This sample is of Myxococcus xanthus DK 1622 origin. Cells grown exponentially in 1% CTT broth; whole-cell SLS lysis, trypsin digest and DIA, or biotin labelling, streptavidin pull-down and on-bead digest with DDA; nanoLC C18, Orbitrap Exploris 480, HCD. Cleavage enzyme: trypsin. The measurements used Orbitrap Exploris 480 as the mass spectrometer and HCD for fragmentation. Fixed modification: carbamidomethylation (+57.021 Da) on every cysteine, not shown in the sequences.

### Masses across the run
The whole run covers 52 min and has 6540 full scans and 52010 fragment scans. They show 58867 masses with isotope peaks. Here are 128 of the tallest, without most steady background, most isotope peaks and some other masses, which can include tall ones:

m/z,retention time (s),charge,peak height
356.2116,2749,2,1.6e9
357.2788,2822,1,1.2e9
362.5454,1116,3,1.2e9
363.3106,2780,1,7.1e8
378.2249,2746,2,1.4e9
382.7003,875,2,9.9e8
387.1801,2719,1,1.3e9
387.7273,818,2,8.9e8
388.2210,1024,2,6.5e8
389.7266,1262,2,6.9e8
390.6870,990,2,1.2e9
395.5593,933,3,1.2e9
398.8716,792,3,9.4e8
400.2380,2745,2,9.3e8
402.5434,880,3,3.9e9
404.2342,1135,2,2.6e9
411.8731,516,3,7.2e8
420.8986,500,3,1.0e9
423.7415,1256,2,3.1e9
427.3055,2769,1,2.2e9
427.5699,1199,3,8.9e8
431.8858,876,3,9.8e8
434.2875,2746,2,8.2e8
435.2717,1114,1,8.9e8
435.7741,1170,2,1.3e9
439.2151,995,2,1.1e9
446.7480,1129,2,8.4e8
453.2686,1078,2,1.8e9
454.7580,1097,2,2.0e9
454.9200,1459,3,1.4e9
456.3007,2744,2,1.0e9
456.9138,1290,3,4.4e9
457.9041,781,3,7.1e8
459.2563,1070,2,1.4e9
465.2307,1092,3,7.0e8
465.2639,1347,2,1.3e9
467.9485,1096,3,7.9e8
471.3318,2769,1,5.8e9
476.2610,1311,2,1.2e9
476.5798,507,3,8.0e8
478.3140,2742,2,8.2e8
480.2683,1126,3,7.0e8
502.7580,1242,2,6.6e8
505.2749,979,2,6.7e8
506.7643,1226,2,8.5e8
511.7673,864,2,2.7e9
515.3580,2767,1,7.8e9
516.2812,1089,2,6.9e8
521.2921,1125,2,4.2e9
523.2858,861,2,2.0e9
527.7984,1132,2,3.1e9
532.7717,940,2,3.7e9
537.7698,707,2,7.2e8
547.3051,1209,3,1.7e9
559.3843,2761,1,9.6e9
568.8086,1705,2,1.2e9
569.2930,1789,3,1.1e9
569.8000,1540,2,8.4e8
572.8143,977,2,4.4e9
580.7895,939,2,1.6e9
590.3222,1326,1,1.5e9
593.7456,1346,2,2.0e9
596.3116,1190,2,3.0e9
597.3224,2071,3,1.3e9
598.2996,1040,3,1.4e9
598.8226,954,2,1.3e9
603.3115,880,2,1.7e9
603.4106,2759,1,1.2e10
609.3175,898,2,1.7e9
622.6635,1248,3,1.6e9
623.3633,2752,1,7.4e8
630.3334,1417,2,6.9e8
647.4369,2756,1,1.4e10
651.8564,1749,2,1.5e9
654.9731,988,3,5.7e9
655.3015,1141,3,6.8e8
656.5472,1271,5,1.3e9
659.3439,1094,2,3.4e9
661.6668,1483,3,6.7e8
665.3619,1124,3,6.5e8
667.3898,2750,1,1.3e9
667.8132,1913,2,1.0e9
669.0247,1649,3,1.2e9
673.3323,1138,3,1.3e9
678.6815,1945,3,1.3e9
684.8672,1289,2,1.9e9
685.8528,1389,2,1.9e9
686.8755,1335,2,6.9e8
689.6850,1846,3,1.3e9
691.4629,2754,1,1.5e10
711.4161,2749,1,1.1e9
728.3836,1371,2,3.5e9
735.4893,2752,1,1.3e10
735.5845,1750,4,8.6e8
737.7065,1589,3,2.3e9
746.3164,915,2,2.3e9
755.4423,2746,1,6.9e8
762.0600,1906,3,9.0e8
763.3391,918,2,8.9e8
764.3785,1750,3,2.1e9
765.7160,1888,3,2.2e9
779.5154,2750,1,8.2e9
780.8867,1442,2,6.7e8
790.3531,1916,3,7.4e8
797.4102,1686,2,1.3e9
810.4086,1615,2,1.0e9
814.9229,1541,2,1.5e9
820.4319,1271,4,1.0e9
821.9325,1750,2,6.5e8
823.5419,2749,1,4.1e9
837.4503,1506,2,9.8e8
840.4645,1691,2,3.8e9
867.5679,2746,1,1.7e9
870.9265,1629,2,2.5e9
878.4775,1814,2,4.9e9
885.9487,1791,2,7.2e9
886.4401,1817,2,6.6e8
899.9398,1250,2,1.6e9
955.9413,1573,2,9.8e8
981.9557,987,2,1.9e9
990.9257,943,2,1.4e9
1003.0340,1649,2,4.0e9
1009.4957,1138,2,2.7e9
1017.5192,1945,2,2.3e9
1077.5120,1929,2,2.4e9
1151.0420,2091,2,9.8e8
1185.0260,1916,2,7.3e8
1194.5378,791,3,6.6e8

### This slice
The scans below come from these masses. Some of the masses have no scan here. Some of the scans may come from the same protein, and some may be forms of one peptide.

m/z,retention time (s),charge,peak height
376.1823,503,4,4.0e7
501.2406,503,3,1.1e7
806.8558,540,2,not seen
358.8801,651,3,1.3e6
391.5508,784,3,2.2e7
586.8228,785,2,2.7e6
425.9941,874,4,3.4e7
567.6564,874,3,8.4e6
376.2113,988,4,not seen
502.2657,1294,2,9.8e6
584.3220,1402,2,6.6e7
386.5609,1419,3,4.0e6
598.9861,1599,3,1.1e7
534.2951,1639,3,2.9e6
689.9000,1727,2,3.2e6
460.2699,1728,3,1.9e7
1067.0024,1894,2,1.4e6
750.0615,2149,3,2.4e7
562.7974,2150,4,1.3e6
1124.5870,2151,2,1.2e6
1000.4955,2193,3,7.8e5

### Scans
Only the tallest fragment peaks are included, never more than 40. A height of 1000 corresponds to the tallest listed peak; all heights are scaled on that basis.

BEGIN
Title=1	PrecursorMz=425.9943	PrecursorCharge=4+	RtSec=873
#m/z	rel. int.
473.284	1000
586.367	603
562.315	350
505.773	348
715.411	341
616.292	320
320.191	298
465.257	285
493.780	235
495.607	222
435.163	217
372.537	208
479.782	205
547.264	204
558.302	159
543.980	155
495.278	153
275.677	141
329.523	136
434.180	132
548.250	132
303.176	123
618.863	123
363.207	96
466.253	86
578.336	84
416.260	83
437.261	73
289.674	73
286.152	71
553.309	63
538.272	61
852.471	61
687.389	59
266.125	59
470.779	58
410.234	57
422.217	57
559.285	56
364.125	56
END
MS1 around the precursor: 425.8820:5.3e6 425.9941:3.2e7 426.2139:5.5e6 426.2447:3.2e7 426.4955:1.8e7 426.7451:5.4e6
Explained peaks:
473.284 y4+
586.367 y5+
562.315 y10++
505.773 y9++
715.411 y6+
465.257 b4+
493.780 b9++
372.537 b10+++
558.302 b10++
543.980 y14+++
329.523 b9+++
303.176 y2+
618.863 y11++
578.336 b5+
416.260 y3+
437.261 a4+
289.674 b5++
286.152 y2-NH3+
553.309 y10-H2O++
852.471 y7+
687.389 y12++
266.125 internal-QH
410.234 b11+++
Top candidate: AKQHLIGTHEIGLQR 0.99

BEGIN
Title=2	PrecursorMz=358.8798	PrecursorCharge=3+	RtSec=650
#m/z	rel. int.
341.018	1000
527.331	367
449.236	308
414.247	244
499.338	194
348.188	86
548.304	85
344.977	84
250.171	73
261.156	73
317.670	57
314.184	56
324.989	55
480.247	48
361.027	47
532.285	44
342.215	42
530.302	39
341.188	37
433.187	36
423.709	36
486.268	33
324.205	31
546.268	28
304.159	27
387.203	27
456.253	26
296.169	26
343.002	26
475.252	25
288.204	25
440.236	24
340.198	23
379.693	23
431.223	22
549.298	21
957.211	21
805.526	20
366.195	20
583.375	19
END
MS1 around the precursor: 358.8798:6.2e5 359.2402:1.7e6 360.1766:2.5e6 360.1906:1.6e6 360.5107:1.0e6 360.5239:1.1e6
Explained peaks:
527.331 b5+
449.236 y4+
414.247 b4+
499.338 a5+
348.188 y3+
548.304 y5+
261.156 y2+
456.253 b9-NH3++
340.198 b3-NH3+
431.223 y4-H2O+
Top candidate: TRVGIVTSNK 0.95

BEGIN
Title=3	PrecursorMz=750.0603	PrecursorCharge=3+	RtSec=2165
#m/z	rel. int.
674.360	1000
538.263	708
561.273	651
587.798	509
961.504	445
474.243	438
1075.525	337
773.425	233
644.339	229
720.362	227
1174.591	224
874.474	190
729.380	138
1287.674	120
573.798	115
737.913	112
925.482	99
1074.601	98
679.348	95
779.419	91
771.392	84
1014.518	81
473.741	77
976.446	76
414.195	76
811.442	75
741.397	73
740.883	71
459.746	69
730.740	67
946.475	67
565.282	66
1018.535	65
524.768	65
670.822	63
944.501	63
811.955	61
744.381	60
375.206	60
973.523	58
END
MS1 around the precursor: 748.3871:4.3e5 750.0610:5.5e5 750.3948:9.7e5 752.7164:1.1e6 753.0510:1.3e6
Explained peaks:
674.360 y7+
538.263 b10++
561.273 y6+
587.798 b11++
961.504 y10+
474.243 y5+
1075.525 b10+
773.425 y8+
644.339 b12++
1174.591 b11+
874.474 y9+
729.380 b14-H2O++
1287.674 b12+
1074.601 y11+
679.348 b13-NH3++
473.741 b9++
946.475 b9+
744.381 p-NH3+++
Top candidate: VGDPQQHALEVLSTVLSGQGGR 0.90

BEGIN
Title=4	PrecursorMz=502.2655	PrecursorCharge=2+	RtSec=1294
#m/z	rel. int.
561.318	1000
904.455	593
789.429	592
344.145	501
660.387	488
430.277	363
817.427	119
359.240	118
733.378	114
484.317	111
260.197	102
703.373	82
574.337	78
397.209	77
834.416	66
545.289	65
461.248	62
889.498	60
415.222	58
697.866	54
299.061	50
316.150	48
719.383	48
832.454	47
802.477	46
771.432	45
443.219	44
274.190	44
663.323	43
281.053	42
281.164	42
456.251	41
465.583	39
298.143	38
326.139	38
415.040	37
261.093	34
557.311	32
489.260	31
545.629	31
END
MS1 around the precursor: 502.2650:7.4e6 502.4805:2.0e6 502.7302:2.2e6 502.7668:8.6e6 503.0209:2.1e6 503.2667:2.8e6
Explained peaks:
561.318 y5+
904.455 y8+
789.429 y7+
344.145 b3+
660.387 y6+
430.277 y4+
359.240 y3+
415.222 a4+
316.150 a3+
443.219 b4+
281.164 y5++
326.139 b3-H2O+
Top candidate: VDEVMALAR 0.99

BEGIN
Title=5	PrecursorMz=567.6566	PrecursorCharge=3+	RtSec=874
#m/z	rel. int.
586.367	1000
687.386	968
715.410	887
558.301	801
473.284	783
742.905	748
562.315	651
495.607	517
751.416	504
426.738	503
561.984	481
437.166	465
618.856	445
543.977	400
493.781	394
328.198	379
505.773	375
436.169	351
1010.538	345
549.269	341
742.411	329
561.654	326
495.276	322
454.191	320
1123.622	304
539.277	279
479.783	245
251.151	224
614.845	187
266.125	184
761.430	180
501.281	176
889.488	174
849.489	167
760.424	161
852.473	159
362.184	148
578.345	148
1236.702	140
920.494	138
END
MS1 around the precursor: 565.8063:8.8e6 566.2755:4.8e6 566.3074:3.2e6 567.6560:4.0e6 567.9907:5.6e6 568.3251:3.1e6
The same neutral mass as scan 1, in a different charge state and at about the same time. The peaks in common include scan 1's y5+, y6+, y7+, y9++, y10++, y11++, y12++ and y14+++.
Explained peaks:
586.367 y5+
687.386 y12++
715.410 y6+
558.301 b10++
473.284 y4+
742.905 y13-NH3++
562.315 y10++
751.416 y13++
426.738 y7++
561.984 p-NH3+++
618.856 y11++
543.977 y14+++
493.781 b9++
328.198 b3+
505.773 y9++
1010.538 y9+
742.411 y13-H2O++
561.654 p-H2O+++
1123.622 y10+
251.151 internal-HL
614.845 b11++
266.125 internal-QH
501.281 y13+++
849.489 b8+
852.473 y7+
578.345 b5+
1236.702 y11+
Top candidate: AKQHLIGTHEIGLQR 0.99

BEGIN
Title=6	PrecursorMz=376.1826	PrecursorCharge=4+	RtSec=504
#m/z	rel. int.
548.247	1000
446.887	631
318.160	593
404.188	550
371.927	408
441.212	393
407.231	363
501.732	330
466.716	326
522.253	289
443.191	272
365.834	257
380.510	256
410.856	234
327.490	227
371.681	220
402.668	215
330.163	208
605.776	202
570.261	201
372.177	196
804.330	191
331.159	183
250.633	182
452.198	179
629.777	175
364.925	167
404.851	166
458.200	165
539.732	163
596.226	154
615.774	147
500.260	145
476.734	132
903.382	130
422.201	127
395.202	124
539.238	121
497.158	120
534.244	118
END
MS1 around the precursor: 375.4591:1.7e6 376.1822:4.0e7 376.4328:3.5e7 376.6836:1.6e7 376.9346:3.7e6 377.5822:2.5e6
Explained peaks:
548.247 b9++
446.887 y11+++
404.188 y10+++
371.927 p-NH3++++
407.231 y3+
501.732 y8++
522.253 y4+
443.191 y7-H2O++
365.834 b9+++
380.510 y9+++
327.490 b8+++
371.681 p-H2O++++
330.163 y5++
605.776 y10++
570.261 y9++
372.177 p-NH3++++ M+1
250.633 b4++
452.198 y7++
629.777 b10++
539.732 b9-NH3++
500.260 b4+
903.382 y7+
422.201 b7++
539.238 b9-H2O++
Top candidate: YKAHVEDHDYPK 0.99

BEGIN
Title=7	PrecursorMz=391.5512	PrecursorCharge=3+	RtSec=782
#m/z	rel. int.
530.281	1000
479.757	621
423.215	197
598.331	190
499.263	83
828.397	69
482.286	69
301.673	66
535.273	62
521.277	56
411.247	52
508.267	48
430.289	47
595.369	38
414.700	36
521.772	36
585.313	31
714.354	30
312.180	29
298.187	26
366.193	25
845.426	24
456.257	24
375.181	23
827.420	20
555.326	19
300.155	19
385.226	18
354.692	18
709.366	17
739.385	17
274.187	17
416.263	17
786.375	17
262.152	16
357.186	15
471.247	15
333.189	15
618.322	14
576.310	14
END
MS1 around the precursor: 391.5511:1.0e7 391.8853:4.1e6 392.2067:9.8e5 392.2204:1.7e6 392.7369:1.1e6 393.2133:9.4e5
Explained peaks:
530.281 y9++
479.757 y8++
423.215 y7++
828.397 y7-NH3+
301.673 y5++
521.277 y9-H2O++
430.289 y3+
414.700 y7-NH3++
521.772 y9-NH3++
585.313 y5-NH3+
714.354 y6-NH3+
366.193 y6++
845.426 y7+
827.420 y7-H2O+
274.187 y2+
357.186 y6-H2O++
471.247 y8-NH3++
Top candidate: ITINEGDRVR 0.99

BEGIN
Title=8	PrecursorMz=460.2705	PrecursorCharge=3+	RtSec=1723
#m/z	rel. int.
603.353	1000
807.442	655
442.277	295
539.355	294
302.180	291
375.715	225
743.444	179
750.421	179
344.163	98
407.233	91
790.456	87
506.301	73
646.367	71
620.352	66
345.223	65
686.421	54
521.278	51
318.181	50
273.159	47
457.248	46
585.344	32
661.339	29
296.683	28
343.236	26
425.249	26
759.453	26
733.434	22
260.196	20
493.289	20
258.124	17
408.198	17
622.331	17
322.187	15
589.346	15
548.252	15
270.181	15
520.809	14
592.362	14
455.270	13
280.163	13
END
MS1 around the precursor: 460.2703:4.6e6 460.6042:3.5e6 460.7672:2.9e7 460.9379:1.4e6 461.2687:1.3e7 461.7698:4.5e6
Explained peaks:
442.277 y4+
790.456 b8+
646.367 y6+
620.352 b6+
345.223 y3+
521.278 b5+
425.249 y4-NH3+
759.453 y7+
733.434 b7+
493.289 a5+
408.198 b4+
589.346 y5+
Top candidate: AQAHLVLGFPGIR 0.99

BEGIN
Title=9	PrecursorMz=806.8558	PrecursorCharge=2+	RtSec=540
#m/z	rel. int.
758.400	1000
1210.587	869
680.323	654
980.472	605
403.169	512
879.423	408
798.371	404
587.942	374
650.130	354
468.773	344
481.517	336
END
Explained peaks:
680.323 y6+
980.472 y9+
403.169 b4+
879.423 y8+
Top candidate: MAEATETQASETSTR 0.90

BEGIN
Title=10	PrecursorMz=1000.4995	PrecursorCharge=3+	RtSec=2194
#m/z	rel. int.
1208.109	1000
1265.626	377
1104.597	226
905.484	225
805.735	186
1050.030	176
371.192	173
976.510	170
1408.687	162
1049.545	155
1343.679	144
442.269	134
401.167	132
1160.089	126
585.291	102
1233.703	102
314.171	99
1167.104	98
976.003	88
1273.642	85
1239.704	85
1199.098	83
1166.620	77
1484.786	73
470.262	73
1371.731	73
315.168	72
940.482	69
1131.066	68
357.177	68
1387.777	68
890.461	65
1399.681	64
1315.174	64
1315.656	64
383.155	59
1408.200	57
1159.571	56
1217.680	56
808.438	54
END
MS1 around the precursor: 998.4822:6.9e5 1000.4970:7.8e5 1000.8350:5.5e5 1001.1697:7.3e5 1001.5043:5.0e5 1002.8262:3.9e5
Explained peaks:
1208.109 y23++
1265.626 y24++
371.192 b4+
976.510 y19++ M+1
1049.545 y20++
1343.679 y26++
442.269 a5+
401.167 internal-EGVD
585.291 b6+
314.171 b3+
976.003 y19++
1239.704 y12+
1199.098 y23-H2O++
1484.786 y15+
470.262 b5+
940.482 y18++
1131.066 y21++
357.177 internal-VDAA
1399.681 y27-NH3++
1315.174 y25++
1408.200 y27++
1159.571 y22++
808.438 y16++
Top candidate: AIEGVDPGYFATYMGTSPEKVDAALAGIR 0.90

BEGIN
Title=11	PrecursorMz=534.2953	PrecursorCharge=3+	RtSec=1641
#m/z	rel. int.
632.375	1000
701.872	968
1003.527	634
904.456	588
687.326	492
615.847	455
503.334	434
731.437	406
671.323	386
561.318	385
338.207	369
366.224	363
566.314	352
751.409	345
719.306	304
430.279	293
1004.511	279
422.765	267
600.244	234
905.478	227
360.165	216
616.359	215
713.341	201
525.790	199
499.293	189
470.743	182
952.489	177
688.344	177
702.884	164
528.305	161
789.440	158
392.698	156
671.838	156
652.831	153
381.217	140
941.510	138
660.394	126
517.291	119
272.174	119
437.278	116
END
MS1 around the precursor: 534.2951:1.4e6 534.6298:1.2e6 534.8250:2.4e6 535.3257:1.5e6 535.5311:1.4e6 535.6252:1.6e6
Relative to scan 4, this peptide measures about 597.35 Da heavier. Recurring here: that scan's y4+, y5+, y6+, y7+ and y8+. Shifted by that mass: scan 4's b3+ to 941.510 (b9+ here).
Explained peaks:
701.872 y13++
1003.527 y9+
904.456 y8+
615.847 y11++
561.318 y5+
566.314 y10++
751.409 y14++
430.279 y4+
789.440 y7+
941.510 b9+
660.394 y6+
Top candidate: VVGDVKVDEVMALAR 0.99

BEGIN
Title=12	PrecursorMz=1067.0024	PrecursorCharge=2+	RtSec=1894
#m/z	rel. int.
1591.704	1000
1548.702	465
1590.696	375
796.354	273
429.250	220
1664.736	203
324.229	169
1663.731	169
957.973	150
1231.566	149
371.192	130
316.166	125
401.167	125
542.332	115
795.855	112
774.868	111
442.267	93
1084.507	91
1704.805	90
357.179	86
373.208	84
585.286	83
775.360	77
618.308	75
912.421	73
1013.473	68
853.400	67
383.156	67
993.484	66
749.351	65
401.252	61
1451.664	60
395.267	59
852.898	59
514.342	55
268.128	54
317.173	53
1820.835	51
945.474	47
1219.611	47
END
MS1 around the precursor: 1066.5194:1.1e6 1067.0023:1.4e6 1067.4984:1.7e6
Against scan 10, the neutral mass is about 866.49 Da lighter. Recurring here: that scan's b4+ and b6+. Shifted by that mass, divided by the ion's charge: scan 10's y12+ to 373.208 (y3+ here), y15+ to 618.308 (y6+ here), y23++ to 774.868 (y14++ here).
Explained peaks:
1548.702 y14+
1664.736 y15+ M+1
1663.731 y15+
1231.566 y11+
371.192 b4+
401.167 internal-EGVD
774.868 y14++
1084.507 y10+
373.208 y3+
585.286 b6+
618.308 y6+
912.421 y8+
1013.473 y9+
749.351 y7+
1451.664 y13+
Top candidate: AIEGVDPGYFATYMGTSPEK 0.90

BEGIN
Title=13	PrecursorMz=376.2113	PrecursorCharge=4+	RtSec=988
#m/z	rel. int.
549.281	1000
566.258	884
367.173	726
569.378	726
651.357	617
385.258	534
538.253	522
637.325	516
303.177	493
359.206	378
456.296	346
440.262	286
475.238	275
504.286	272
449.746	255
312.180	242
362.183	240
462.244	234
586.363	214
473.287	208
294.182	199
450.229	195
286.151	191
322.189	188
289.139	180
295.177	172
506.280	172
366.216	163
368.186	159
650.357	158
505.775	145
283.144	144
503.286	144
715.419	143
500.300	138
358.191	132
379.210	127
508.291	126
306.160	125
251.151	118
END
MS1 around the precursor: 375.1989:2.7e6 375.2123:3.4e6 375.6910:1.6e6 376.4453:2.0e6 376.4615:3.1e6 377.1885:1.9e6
Against scan 5, the neutral mass is about 199.13 Da lighter. Recurring here: scan 5's y4+, y5+, y6+ and y9++. Shifted by that mass: that scan's b5+ to 379.210 (b3+ here), b8+ to 650.357 (b6+ here).
Explained peaks:
303.177 y2+
362.183 b3-NH3+
586.363 y5+
473.287 y4+
450.229 b8-NH3++
286.151 y2-NH3+
506.280 b9-H2O++
650.357 b6+
505.775 y9++
715.419 y6+
379.210 b3+
306.160 b8+++
Top candidate: QHLIGTHEIGLQR 0.99

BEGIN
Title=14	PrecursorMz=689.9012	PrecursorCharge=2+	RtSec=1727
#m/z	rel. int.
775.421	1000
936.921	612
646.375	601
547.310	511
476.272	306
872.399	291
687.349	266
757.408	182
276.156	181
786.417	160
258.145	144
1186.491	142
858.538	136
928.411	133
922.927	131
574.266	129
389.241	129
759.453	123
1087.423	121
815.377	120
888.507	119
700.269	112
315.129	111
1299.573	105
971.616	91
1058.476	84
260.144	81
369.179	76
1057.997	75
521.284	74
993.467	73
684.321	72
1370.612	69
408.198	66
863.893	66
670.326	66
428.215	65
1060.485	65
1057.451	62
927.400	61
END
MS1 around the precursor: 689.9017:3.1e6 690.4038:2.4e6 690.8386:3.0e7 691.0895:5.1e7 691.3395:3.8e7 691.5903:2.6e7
Same neutral mass as scan 8, in a different charge state and at about the same time. Recurring here: scan 8's b4+, b5+, y6+ and y7+.
Explained peaks:
646.375 y6+
759.453 y7+
971.616 y9+
521.284 b5+
408.198 b4+
Top candidate: AQAHLVLGFPGIR 0.90
Apparently also in the isolation window: MKDQAIVCNIGHFDNEIEVASLEK, charge 4, m/z 690.84; its peaks: b2+ 260.144, y2+ 276.156, y3+ 389.241, y4+ 476.272, y5+ 547.310, b5+ 574.266, b6+ 687.349, y7+ 775.421, b7+ 786.417, y8+ 888.507

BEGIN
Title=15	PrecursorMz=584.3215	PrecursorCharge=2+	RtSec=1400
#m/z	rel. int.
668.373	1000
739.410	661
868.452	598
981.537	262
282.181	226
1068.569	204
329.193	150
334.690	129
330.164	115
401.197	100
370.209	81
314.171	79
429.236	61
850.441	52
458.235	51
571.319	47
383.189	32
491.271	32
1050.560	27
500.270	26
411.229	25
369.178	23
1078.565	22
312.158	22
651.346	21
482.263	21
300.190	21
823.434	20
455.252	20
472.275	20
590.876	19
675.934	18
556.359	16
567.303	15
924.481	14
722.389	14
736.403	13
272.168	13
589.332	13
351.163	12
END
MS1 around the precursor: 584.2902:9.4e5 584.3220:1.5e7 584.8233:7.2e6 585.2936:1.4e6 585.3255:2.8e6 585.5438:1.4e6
Explained peaks:
668.373 y6+
739.410 y7+
868.452 y8+
981.537 y9+
282.181 b3-H2O+
1068.569 y10+
329.193 y3+
334.690 y6++
330.164 internal-SLE
370.209 y7++
314.171 internal-LEA
429.236 b4+
850.441 y8-H2O+
458.235 y4+
571.319 y5+
491.271 y9++
1050.560 y10-H2O+
500.270 b5+
312.158 internal-SLE-H2O
651.346 y6-NH3+
482.263 b5-H2O+
300.190 b3+
472.275 a5+
722.389 y7-NH3+
Top candidate: VSLEAPLEGPR 0.99
Apparently also in the isolation window: DGATSFVSLDR, charge 2, m/z 584.29; its peaks: y5+ 589.332, y6+ 736.403, y7+ 823.434, y8+ 924.481

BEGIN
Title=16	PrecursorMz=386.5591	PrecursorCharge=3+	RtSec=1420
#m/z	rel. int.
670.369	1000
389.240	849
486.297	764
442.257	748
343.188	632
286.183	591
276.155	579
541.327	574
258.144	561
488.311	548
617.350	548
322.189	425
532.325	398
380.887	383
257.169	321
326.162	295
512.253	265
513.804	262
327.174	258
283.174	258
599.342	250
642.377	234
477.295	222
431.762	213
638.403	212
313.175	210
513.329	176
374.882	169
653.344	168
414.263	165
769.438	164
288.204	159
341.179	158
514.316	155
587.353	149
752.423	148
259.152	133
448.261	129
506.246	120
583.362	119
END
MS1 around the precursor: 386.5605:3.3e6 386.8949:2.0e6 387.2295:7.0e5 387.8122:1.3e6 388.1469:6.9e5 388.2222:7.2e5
Explained peaks:
670.369 b5+
389.240 y3+
486.297 y8++
442.257 b3+
343.188 b2+
276.155 y2+
541.327 b4+
258.144 y2-H2O+
488.311 y4+
617.350 y5+
380.887 p-NH3+++
326.162 b2-NH3+
327.174 b5-NH3++
599.342 y5-H2O+
642.377 a5+
477.295 y8-H2O++
513.329 a4+
653.344 b5-NH3+
414.263 a3+
769.438 b6+
Top candidate: WRVVEVLEK 0.99

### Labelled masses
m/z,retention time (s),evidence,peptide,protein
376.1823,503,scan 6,YKAHVEDHDYPK,rpsQ
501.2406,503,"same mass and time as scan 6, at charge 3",YKAHVEDHDYPK,rpsQ
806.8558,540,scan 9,MAEATETQASETSTR,rpsQ
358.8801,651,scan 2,TRVGIVTSNK,rpsQ
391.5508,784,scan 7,ITINEGDRVR,rpsQ
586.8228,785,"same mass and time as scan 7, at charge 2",ITINEGDRVR,rpsQ
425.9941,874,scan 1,AKQHLIGTHEIGLQR,"Peptidase, M16 (Pitrilysin) family (Q1DD72)"
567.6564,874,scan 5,AKQHLIGTHEIGLQR,"Peptidase, M16 (Pitrilysin) family (Q1DD72)"
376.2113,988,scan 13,QHLIGTHEIGLQR,"Peptidase, M16 (Pitrilysin) family (Q1DD72)"
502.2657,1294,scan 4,VDEVMALAR,"Peptidase, M16 (Pitrilysin) family (Q1DD72)"
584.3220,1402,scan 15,VSLEAPLEGPR,"Peptidase, M16 (Pitrilysin) family (Q1DD72)"
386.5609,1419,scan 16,WRVVEVLEK,rpsQ
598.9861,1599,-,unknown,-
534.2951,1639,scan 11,VVGDVKVDEVMALAR,"Peptidase, M16 (Pitrilysin) family (Q1DD72)"
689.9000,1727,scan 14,AQAHLVLGFPGIR,"Peptidase, M16 (Pitrilysin) family (Q1DD72)"
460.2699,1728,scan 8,AQAHLVLGFPGIR,"Peptidase, M16 (Pitrilysin) family (Q1DD72)"
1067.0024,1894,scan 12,AIEGVDPGYFATYMGTSPEK,"Peptidase, M16 (Pitrilysin) family (Q1DD72)"
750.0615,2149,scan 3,VGDPQQHALEVLSTVLSGQGGR,"Peptidase, M16 (Pitrilysin) family (Q1DD72)"
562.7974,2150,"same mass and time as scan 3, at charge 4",VGDPQQHALEVLSTVLSGQGGR,"Peptidase, M16 (Pitrilysin) family (Q1DD72)"
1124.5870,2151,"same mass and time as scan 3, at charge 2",VGDPQQHALEVLSTVLSGQGGR,"Peptidase, M16 (Pitrilysin) family (Q1DD72)"
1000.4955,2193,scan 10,AIEGVDPGYFATYMGTSPEKVDAALAGIR,"Peptidase, M16 (Pitrilysin) family (Q1DD72)"

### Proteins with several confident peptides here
- Scans 1, 3, 4, 5, 8, 10, 11, 12, 13, 14 and 15: 9 peptides of Peptidase, M16 (Pitrilysin) family (MXAN_1141, Q1DD72). These scans cover residues 715-729, 745-755, 764-798, 817-845 and 864-878 of its 934 residues.
- Scans 2, 6, 7, 9 and 16: 5 peptides of Small ribosomal subunit protein uS17 (rpsQ, Q1D766). These scans cover residues 5-19, 24-33, 61-72, 74-83 and 96-104 of its 108 residues.